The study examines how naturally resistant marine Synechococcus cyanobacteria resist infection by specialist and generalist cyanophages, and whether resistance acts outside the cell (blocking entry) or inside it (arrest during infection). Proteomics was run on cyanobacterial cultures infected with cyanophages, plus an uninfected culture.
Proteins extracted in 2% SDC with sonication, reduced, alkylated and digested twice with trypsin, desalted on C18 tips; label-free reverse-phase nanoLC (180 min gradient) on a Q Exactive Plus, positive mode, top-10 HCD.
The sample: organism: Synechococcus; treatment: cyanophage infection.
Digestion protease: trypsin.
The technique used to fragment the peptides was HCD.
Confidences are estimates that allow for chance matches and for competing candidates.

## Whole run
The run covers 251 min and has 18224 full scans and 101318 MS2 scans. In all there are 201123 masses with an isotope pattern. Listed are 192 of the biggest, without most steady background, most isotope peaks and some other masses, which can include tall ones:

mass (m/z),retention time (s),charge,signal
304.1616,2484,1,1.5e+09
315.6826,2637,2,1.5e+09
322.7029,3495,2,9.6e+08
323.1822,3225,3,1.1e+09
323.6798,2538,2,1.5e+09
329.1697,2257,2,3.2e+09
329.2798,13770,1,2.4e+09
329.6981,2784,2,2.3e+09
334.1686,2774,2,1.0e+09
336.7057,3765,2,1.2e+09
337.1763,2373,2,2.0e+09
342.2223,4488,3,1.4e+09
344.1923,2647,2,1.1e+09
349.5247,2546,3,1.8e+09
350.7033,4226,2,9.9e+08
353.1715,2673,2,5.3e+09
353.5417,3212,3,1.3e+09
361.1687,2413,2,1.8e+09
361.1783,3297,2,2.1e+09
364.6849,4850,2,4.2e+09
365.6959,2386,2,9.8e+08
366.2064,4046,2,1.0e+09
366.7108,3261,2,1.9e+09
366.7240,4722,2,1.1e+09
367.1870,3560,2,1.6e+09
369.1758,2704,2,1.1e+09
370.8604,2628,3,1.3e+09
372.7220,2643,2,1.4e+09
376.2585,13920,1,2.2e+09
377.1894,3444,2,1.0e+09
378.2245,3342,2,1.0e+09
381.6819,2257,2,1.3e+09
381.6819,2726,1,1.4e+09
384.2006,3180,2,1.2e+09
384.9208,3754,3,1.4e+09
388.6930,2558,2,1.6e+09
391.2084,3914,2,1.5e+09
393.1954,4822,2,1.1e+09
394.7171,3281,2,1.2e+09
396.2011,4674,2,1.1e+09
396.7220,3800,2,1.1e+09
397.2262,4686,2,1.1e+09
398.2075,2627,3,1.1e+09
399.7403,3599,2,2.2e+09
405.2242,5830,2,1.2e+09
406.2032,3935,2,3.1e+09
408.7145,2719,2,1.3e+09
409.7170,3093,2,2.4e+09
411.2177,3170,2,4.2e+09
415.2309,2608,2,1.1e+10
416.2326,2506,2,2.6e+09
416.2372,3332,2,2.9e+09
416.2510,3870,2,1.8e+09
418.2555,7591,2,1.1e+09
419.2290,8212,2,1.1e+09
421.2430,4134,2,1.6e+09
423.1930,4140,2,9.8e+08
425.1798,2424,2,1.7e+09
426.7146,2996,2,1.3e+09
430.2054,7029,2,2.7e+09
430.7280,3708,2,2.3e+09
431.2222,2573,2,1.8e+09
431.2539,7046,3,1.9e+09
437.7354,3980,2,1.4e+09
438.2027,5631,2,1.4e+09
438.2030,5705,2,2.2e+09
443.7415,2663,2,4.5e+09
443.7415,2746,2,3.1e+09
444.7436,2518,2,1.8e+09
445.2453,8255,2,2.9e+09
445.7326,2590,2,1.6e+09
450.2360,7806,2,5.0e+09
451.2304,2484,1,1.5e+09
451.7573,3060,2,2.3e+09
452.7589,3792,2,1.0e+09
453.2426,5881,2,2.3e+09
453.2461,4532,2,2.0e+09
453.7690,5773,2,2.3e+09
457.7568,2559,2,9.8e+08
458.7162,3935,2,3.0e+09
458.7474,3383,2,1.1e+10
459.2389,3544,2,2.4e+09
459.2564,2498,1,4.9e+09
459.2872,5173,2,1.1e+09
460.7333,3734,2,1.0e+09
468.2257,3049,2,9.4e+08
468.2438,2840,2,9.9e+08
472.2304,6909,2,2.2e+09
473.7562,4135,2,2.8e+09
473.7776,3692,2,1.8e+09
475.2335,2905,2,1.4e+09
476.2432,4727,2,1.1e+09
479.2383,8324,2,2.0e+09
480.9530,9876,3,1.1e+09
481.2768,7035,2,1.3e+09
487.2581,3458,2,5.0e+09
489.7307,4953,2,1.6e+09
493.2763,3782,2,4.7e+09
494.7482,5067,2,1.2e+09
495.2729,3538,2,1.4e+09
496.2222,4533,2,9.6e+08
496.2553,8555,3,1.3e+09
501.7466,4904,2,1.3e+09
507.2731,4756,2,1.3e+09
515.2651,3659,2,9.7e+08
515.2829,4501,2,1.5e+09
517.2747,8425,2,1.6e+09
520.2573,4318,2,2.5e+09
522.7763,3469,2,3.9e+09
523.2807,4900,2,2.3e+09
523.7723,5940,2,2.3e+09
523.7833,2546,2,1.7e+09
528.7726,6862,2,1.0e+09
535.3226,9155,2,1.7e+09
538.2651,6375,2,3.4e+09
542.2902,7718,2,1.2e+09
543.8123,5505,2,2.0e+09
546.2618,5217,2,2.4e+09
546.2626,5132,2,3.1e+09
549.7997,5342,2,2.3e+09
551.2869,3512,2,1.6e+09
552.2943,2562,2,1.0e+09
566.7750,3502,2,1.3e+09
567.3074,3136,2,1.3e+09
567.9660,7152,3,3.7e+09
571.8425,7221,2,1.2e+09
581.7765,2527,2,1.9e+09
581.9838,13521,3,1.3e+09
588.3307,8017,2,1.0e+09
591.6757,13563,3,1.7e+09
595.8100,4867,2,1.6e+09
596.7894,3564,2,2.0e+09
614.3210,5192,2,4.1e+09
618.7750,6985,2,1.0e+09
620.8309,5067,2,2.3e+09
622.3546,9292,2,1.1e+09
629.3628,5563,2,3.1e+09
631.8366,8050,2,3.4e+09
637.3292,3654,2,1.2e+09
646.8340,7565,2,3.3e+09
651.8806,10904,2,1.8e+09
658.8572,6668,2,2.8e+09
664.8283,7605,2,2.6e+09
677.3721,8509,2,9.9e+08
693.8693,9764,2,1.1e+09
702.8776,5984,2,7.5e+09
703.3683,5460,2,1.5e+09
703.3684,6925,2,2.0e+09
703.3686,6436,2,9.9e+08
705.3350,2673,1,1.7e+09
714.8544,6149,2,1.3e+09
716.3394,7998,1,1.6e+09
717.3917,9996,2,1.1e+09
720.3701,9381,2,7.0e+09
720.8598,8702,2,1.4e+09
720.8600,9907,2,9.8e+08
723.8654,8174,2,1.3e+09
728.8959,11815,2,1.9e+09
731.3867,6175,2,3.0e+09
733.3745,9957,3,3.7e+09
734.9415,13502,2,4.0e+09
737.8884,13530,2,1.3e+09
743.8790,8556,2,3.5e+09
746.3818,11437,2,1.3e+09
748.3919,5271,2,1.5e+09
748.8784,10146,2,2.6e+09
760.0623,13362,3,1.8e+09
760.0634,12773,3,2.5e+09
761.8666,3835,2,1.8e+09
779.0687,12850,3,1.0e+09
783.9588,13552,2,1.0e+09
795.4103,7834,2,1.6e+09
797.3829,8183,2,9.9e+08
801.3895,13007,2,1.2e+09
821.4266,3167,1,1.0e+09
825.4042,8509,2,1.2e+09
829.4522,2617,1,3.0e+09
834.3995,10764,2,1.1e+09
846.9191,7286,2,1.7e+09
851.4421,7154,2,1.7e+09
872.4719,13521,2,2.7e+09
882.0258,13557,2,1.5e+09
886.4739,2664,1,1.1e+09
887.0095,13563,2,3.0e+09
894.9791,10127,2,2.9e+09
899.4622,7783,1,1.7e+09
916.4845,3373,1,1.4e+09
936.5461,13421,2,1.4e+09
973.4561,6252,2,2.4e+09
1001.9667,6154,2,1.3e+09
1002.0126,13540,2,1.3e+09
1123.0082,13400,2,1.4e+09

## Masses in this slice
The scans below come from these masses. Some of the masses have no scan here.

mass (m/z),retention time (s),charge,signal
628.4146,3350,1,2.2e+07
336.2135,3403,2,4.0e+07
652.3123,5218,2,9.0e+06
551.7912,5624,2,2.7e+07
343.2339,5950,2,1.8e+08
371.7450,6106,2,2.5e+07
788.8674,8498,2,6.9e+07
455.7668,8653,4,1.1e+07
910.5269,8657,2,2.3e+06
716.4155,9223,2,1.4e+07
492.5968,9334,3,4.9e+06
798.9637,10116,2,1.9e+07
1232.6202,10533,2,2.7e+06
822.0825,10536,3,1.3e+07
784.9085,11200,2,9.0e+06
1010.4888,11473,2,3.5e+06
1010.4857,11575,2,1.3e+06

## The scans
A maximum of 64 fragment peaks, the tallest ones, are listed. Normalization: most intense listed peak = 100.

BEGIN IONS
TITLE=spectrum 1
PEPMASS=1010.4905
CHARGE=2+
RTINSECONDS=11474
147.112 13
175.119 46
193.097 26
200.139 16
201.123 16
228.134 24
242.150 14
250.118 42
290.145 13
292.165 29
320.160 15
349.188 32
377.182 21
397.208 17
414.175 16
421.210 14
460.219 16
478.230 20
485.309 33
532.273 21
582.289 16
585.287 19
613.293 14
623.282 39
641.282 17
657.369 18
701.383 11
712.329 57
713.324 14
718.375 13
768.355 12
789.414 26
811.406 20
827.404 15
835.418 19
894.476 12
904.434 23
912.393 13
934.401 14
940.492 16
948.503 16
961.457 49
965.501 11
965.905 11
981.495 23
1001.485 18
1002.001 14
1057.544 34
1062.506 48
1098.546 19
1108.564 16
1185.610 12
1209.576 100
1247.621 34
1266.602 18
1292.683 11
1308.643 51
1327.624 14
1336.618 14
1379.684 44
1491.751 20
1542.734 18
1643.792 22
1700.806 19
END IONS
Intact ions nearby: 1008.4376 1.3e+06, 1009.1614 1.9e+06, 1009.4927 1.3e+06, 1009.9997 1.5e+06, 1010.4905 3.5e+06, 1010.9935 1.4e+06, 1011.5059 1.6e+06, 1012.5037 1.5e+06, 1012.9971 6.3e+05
Labelled peaks:
961.457,y9
175.119,y1
789.414,y7
904.434,y8
532.273,y4
1700.806,y16
1098.546,b10-H2O
1266.602,y12
1001.485,precursor-H2O++
718.375,y6
290.145,y2
Proposed peptide: RYVTYASFAGDASVLEDR
Match confidence: 0.99

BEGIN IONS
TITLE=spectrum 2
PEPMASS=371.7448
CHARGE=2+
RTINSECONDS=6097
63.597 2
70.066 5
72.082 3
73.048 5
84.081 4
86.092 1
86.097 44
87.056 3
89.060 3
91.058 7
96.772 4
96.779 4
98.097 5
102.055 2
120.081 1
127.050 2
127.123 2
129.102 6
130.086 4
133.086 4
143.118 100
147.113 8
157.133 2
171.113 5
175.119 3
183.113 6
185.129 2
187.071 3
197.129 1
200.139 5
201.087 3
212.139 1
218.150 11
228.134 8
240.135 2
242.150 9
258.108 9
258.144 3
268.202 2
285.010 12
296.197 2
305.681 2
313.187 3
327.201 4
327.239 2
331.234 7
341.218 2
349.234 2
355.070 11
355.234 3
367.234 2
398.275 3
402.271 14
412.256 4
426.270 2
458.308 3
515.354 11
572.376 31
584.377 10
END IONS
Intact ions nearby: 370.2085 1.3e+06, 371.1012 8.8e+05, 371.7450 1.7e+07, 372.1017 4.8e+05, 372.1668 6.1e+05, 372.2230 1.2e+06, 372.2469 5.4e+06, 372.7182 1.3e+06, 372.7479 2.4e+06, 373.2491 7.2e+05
Labelled peaks:
143.118,a1
86.097,imm(L/I)
572.376,y6
402.271,y4
218.150,y2
515.354,y5
242.150,internal GLA
147.113,y1
228.134,b2
331.234,y3
129.102,y1-H2O
200.139,a2
171.113,b1
412.256,b4
84.081,imm(K-NH3)
130.086,y1-NH3
355.234,internal GLAL
185.129,internal LA
157.133,internal LA-CO
341.218,b3
Proposed peptide: (cam)-LGLALAK
Match confidence: 0.45
Competing matches: (cam)-LGLAIAK (0.45)

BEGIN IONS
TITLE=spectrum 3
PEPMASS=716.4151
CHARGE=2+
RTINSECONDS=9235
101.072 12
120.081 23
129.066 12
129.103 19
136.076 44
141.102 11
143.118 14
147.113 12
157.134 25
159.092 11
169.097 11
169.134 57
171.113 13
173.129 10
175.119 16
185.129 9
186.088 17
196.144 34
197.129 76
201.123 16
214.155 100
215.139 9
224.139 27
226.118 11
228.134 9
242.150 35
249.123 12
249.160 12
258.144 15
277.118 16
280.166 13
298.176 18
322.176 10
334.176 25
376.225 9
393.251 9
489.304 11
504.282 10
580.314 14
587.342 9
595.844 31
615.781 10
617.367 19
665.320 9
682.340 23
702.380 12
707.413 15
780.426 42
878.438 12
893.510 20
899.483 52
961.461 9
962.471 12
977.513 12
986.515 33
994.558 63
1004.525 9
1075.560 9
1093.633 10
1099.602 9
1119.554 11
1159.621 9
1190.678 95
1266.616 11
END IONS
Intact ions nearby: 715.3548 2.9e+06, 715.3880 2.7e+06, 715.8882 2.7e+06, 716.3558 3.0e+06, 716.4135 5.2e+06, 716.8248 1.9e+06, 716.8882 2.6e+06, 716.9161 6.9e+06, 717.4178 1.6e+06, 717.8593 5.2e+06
Labelled peaks:
214.155,a2
1190.678,y10
197.129,internal PV
994.558,y8
169.134,internal PV-CO
136.076,imm(Y)
780.426,y6
242.150,b2
595.844,y10++
224.139,b2-H2O
893.510,y7
617.367,y5
129.103,y1-H2O
298.176,internal PVT
201.123,internal VT
707.413,precursor-H2O++
280.166,internal PVT-H2O
101.072,a1
147.113,y1
702.380,internal PVTLYQ
489.304,y4
173.129,internal VT-CO
1093.633,y9
322.176,b3-NH3
215.139,internal TL
Proposed peptide: QLPVTLYQIQTK
Match confidence: 0.99

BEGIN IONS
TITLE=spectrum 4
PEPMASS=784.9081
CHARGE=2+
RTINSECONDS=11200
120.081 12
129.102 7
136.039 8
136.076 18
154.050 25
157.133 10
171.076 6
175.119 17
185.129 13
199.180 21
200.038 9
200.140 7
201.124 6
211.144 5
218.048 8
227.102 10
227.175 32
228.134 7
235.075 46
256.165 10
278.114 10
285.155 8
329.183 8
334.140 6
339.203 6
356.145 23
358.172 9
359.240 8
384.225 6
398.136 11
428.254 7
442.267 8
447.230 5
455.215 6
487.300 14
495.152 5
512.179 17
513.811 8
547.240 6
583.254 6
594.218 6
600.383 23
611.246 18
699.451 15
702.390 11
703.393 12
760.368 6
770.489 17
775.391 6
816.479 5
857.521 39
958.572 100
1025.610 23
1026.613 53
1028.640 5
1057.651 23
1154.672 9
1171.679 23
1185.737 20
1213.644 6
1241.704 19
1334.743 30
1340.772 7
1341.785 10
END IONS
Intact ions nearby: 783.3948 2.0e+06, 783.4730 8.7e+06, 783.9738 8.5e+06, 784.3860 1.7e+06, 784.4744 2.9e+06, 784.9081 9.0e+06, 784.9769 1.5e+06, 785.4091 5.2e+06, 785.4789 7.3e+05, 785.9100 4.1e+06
Labelled peaks:
958.572,y9
235.075,b2
857.521,y8
1334.743,y12
1171.679,y11
600.383,y5
136.076,imm(Y)
611.246,b5
770.489,y7
175.119,y1
512.179,b4
699.451,y6
487.300,y4
185.129,internal AL
398.136,b3
278.114,internal YN
157.133,internal AL-CO
359.240,y3
583.254,a5
171.076,b2-CH4SO
594.218,b5-NH3
334.140,b3-CH4SO
201.124,internal VT
495.152,b4-NH3
Proposed peptide: SM(ox)YNVTSAVIQALR
Match confidence: 0.99

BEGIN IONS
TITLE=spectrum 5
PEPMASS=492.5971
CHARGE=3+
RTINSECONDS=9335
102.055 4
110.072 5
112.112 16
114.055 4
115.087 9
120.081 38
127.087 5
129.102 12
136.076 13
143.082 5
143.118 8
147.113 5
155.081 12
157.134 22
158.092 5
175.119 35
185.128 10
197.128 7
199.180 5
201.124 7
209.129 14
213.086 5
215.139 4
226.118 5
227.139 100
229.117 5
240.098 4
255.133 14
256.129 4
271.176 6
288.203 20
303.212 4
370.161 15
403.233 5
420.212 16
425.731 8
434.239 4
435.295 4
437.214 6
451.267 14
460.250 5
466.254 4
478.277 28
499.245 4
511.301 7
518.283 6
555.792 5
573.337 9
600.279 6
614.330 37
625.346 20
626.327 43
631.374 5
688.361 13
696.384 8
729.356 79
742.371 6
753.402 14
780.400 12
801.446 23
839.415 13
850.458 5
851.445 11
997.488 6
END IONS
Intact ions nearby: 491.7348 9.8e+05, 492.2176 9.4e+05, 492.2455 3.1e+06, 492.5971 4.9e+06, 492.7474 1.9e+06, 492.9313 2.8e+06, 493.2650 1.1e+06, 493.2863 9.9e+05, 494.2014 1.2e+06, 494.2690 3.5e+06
Labelled peaks:
626.327,b5
120.081,imm(F)
175.119,y1
478.277,y4
625.346,y5
753.402,y7
780.400,b7
851.445,b8
425.731,y8++
696.384,y6
511.301,b4
158.092,y1-NH3
850.458,y8
226.118,internal PGA
Proposed peptide: (cam)-RPSLDPGAFGVFR
Match confidence: 0.55

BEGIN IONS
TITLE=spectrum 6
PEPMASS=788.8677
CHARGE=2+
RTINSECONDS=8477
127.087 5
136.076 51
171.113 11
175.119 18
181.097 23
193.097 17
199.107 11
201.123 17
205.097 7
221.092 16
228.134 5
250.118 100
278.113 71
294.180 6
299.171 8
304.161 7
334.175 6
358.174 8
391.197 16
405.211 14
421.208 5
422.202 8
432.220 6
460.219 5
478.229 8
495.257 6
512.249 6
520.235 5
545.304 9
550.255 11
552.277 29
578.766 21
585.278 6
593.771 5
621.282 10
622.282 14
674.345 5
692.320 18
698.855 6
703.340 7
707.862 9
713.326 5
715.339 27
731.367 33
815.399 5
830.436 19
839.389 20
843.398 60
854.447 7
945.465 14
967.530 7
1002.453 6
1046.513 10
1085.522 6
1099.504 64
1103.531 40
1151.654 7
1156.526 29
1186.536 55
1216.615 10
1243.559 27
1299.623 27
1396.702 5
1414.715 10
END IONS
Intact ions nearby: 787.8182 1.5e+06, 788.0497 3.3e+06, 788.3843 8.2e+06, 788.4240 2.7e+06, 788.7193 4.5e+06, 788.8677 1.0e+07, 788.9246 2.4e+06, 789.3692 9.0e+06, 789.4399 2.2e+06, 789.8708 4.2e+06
Labelled peaks:
250.118,a2
278.113,b2
1099.504,y9
1186.536,y10
136.076,imm(Y)
1299.623,y11
839.389,y7
175.119,y1
692.320,y6
201.123,internal IS
391.197,b3
405.211,y3
550.255,y9++
621.282,y5
478.229,b4
304.161,y2
1002.453,y8
593.771,y10++
520.235,y4
460.219,b4-H2O
Proposed peptide: (cam)-GYISPYFATDTER
Match confidence: 0.65

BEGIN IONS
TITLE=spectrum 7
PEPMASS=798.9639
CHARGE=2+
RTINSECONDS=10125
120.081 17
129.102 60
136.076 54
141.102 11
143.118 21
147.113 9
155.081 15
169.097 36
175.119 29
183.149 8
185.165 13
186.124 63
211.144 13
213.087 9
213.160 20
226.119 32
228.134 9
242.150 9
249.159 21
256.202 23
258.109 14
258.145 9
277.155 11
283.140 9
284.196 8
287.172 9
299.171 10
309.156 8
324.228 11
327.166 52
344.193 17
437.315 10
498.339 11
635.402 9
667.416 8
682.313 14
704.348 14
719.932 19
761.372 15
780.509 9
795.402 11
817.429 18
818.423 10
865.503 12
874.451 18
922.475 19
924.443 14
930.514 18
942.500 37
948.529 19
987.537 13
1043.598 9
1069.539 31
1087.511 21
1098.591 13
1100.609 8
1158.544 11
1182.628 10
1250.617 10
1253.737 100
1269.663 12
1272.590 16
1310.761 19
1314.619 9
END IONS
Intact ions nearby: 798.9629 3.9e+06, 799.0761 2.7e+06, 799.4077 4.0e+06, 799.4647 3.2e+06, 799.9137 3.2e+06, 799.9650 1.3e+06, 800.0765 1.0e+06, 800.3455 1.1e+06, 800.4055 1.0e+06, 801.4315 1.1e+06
Labelled peaks:
1253.737,y11
129.102,y1-H2O
327.166,b3-NH3
719.932,y13++
817.429,y7
930.514,y8
344.193,b3
704.348,y6
324.228,internal PLL
437.315,internal PLLI
258.145,y2-H2O
1043.598,y9
147.113,y1
667.416,b6
Proposed peptide: (cam)-TGKPLLIIAEDIEK
Match confidence: 0.40
Competing matches: TGK(cam)PLLIIAEDIEK (0.30)

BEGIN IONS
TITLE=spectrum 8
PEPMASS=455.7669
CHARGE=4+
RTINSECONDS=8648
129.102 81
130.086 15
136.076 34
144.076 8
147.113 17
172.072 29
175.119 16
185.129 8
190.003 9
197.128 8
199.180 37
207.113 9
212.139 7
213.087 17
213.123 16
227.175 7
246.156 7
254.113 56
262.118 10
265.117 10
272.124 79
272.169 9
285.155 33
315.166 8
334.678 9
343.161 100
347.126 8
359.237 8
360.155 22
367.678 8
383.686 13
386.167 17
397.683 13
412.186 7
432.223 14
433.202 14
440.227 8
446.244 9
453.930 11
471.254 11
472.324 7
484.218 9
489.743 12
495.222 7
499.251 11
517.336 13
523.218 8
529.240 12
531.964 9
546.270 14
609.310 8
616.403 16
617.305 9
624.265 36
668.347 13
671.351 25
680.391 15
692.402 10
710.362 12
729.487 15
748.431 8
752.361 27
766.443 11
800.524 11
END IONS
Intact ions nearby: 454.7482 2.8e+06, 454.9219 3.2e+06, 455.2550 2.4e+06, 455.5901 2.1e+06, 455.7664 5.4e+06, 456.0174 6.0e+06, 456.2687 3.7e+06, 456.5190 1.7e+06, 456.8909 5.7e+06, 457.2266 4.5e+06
Labelled peaks:
129.102,y1-H2O
199.180,a2
136.076,imm(Y)
147.113,y1
616.403,y6
680.391,y13++
130.086,y1-NH3
729.487,y7
517.336,y5
453.930,y13+++
800.524,y8
531.964,y15+++
227.175,b2
Proposed peptide: LIAYHEVGHAIVGTLVK
Match confidence: 0.45
Competing matches: LIAYHEVGHALVGTLVK (0.45)

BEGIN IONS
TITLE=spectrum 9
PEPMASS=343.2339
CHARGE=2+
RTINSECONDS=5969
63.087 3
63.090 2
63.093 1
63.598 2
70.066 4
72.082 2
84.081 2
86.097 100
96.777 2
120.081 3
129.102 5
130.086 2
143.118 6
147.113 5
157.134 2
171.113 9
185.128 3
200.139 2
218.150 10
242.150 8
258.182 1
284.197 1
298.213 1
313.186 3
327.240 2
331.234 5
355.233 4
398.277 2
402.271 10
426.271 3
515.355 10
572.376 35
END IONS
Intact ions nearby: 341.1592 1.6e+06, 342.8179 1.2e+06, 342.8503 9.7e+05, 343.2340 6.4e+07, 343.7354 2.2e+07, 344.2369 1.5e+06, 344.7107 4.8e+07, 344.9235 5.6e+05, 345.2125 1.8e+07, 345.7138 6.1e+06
Labelled peaks:
86.097,imm(L/I)
572.376,y6
515.355,y5
402.271,y4
218.150,y2
171.113,b2
242.150,internal GLA
143.118,a2
331.234,y3
129.102,y1-H2O
147.113,y1
355.233,b4
185.128,internal LA
84.081,imm(K-NH3)
327.240,a4
130.086,y1-NH3
200.139,y2-H2O
157.134,internal LA-CO
284.197,b3
298.213,internal LAL
258.182,y5++
Proposed peptide: LGLALAK
Match confidence: 0.50
Competing matches: LGLAIAK (0.50)

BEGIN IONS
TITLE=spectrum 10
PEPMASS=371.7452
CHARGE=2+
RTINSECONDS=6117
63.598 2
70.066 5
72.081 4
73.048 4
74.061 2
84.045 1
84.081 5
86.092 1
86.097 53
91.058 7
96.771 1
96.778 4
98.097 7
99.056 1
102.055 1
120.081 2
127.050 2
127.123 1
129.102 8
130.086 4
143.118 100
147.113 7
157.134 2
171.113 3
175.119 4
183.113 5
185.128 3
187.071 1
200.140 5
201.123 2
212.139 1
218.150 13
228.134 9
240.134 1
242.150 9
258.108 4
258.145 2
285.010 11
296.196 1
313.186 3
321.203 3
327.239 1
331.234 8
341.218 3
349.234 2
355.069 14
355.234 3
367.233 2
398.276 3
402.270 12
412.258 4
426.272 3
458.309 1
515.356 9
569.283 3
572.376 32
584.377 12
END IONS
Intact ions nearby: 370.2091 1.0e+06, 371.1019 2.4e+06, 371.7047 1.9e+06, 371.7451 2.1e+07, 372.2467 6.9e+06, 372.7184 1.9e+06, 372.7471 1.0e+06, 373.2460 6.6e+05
Labelled peaks:
143.118,a1
86.097,imm(L/I)
572.376,y6
218.150,y2
402.270,y4
228.134,b2
242.150,internal GLA
515.356,y5
331.234,y3
129.102,y1-H2O
147.113,y1
84.081,imm(K-NH3)
200.140,a2
130.086,y1-NH3
412.258,b4
171.113,b1
341.218,b3
185.128,internal LA
355.234,internal GLAL
157.134,internal LA-CO
201.123,y2-NH3
Proposed peptide: (cam)-LGLALAK
Match confidence: 0.45
Competing matches: (cam)-LGLAIAK (0.45)

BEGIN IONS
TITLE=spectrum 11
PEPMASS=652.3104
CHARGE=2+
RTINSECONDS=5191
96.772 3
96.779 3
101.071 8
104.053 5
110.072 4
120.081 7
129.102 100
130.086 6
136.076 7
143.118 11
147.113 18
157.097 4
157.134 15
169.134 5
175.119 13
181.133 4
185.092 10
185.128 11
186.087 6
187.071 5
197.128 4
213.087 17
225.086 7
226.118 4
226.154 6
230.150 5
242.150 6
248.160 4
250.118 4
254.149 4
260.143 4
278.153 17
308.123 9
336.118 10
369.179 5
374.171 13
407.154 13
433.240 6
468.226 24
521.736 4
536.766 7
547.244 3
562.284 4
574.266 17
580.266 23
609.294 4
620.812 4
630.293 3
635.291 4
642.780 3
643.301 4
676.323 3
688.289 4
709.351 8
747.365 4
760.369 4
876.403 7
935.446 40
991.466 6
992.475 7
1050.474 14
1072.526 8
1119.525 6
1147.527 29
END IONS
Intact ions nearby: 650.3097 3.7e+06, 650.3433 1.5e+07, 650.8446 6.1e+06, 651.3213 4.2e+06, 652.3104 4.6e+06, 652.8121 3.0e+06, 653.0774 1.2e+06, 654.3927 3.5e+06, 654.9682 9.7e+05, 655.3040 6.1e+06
Labelled peaks:
129.102,a1
935.446,y8
1147.527,y10
468.226,y8++
147.113,y1
574.266,y10++
213.087,internal PD
1050.474,y9
374.171,internal PEF
185.092,internal PD-CO
101.071,imm(Q)
709.351,y6
120.081,imm(F)
186.087,internal GQ
130.086,y1-NH3
433.240,y4
226.154,a2
230.150,y2-H2O
369.179,b3
187.071,internal EG
248.160,y2
254.149,b2
643.301,precursor-H2O++
157.097,b1
562.284,y5
688.289,internal PEFEGQ
Proposed peptide: (cam)-VPDPEFEGQTK
Match confidence: 0.90

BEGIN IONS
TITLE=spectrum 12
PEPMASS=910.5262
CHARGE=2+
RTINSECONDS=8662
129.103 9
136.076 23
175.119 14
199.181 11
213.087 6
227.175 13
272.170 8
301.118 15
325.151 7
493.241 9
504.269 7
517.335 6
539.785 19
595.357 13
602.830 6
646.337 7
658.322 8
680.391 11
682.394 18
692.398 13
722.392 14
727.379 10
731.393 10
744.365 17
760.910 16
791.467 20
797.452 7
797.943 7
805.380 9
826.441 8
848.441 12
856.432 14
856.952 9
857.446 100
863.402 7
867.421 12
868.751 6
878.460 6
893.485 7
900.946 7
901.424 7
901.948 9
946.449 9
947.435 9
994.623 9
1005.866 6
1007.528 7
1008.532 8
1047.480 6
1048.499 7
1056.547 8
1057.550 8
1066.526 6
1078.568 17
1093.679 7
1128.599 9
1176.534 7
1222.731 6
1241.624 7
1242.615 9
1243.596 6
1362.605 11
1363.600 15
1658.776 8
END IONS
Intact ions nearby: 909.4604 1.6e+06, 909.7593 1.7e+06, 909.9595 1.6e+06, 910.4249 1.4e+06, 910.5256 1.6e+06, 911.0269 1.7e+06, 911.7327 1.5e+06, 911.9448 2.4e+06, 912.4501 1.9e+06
Labelled peaks:
136.076,imm(Y)
722.392,b14-H2O++
227.175,b2
199.181,a2
680.391,y13++
731.393,b14++
727.379,b6
129.103,y1-H2O
994.623,y10
826.441,b7
1093.679,y11
797.452,y15++
517.335,y5
1222.731,y12
602.830,b11++
Proposed peptide: LIAYHEVGHAIVGTLVK
Match confidence: 0.50
Competing matches: LIAYHEVGHALVGTLVK (0.50)

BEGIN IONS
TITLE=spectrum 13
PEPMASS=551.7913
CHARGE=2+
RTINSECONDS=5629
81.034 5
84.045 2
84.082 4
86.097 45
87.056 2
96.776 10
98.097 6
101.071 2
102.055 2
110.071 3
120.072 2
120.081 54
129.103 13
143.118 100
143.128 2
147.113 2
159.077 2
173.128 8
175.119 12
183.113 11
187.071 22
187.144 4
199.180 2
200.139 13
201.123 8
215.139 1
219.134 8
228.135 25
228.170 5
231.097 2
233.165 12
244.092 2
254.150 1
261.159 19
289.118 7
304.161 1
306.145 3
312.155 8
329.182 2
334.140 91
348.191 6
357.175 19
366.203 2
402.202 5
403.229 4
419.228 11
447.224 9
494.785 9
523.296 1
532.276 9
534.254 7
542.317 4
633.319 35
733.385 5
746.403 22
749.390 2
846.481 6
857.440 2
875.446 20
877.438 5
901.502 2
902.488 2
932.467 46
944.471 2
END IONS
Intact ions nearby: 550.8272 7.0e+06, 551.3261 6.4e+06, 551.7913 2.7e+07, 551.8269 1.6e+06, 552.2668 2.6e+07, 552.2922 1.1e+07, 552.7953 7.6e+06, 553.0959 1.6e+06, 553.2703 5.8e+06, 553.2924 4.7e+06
Labelled peaks:
143.118,a1
932.467,y8
86.097,imm(L/I)
633.319,y5
228.135,b2
746.403,y6
187.071,internal GE
875.446,y7
357.175,b3
200.139,a2
175.119,y1
532.276,y4
403.229,y3
187.144,internal IT-CO
102.055,imm(E)
159.077,internal GE-CO
857.440,y7-H2O
329.182,a3
231.097,internal TE
84.045,imm(E-H2O)
215.139,internal IT
304.161,y2
Proposed peptide: (cam)-LGEITEVER
Match confidence: 0.85

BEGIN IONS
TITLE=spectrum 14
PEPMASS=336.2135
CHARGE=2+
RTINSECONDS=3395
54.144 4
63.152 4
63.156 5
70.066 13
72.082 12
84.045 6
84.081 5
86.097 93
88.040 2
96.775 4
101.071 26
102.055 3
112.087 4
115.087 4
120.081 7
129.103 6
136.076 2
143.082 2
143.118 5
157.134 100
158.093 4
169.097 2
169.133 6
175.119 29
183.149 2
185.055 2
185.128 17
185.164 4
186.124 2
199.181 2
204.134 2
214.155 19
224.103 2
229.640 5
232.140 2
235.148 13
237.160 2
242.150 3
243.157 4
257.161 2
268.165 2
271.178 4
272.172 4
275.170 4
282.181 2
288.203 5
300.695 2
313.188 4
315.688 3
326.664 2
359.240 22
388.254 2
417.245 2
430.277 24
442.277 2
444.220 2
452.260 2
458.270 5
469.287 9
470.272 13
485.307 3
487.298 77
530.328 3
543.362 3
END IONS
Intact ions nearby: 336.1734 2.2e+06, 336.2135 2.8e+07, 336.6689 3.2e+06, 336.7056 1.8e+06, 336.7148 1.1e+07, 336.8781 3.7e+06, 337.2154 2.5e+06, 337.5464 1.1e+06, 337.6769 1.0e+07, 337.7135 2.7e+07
Labelled peaks:
157.134,a2
86.097,imm(L/I)
487.298,y5
175.119,y1
430.277,y4
359.240,y3
214.155,a3
185.128,b2
470.272,y5-NH3
313.188,b4
158.093,y1-NH3
112.087,imm(R-NH3)
242.150,b3
Proposed peptide: IAGAIAR
Match confidence: 0.30

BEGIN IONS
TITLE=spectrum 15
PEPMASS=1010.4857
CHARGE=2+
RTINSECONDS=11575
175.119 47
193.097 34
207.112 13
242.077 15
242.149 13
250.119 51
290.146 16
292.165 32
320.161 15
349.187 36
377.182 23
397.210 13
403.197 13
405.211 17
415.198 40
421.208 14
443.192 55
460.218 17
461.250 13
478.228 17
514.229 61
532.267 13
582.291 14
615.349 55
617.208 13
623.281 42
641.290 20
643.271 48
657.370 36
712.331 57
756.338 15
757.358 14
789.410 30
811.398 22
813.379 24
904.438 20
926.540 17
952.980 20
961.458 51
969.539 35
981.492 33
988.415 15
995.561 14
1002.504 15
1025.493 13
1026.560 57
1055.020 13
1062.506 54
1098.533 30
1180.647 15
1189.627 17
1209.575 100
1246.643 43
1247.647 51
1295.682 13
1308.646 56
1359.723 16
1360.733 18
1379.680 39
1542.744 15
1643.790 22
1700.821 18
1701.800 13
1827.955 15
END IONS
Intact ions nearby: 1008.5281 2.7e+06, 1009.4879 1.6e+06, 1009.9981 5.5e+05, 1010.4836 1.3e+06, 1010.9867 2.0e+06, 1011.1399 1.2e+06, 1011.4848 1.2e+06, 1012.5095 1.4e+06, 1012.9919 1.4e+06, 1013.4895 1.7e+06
The same precursor as scan 1, but 2 min later. Shared peaks include scan 1's y1, y2, y7, y8, y9 and y16.
Labelled peaks:
961.458,y9
175.119,y1
789.410,y7
1098.533,b10-H2O
904.438,y8
1700.821,y16
290.146,y2
Proposed peptide: RYVTYASFAGDASVLEDR
Match confidence: 0.75

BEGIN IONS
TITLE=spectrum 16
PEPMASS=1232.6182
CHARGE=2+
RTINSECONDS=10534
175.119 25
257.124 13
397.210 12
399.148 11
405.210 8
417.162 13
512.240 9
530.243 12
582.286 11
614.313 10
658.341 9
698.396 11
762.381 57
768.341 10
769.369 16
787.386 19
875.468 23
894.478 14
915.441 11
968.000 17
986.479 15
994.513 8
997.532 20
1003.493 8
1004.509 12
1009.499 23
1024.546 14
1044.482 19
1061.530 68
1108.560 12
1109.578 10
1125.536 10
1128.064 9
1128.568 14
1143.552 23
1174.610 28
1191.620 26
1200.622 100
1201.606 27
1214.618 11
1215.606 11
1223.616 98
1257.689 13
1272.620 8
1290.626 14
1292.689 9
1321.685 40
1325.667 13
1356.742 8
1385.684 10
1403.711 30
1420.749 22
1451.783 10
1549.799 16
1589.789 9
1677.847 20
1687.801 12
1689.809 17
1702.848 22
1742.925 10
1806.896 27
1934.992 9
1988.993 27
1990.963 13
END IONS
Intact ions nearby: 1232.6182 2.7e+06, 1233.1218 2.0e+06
Labelled peaks:
1200.622,precursor-CH4SO++
1223.616,precursor-H2O++
1061.530,y9
762.381,y6
1321.685,y11
1403.711,b12
1174.610,y10
1806.896,y15
175.119,y1
875.468,y7
1143.552,b10
1702.848,b15
1420.749,y12
997.532,y9-CH4SO
1677.847,y14
1044.482,b9
787.386,b7
968.000,y16++
769.369,b7-H2O
1549.799,y13
1024.546,y17++
1290.626,b11
417.162,b4
1257.689,y11-CH4SO
530.243,b5
1108.560,y19-H2O++
1004.509,y8
397.210,internal GELP
915.441,b8
399.148,b4-H2O
1125.536,b10-H2O
1385.684,b12-H2O
658.341,b6
1934.992,y16
512.240,b5-H2O
405.210,y3
1272.620,b11-H2O
Proposed peptide: ETGEIKEQEVFIGELPLM(ox)TER
Match confidence: 0.99

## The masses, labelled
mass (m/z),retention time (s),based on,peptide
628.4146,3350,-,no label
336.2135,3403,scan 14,IAGAIAR (only a guess)
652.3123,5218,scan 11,(cam)-VPDPEFEGQTK
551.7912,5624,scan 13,(cam)-LGEITEVER
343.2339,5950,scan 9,LGLALAK (I or L uncertain)
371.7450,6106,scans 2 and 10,(cam)-LGLALAK (I or L uncertain)
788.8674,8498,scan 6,(cam)-GYISPYFATDTER (uncertain)
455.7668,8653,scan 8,LIAYHEVGHAIVGTLVK (I or L uncertain)
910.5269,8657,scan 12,LIAYHEVGHAIVGTLVK (I or L uncertain)
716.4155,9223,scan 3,QLPVTLYQIQTK
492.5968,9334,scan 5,(cam)-RPSLDPGAFGVFR (uncertain)
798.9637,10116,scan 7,(cam)-TGKPLLIIAEDIEK (only a guess)
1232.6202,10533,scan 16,ETGEIKEQEVFIGELPLM(ox)TER
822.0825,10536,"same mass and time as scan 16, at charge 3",ETGEIKEQEVFIGELPLM(ox)TER
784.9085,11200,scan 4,SM(ox)YNVTSAVIQALR
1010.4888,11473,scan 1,RYVTYASFAGDASVLEDR
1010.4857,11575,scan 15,RYVTYASFAGDASVLEDR (uncertain)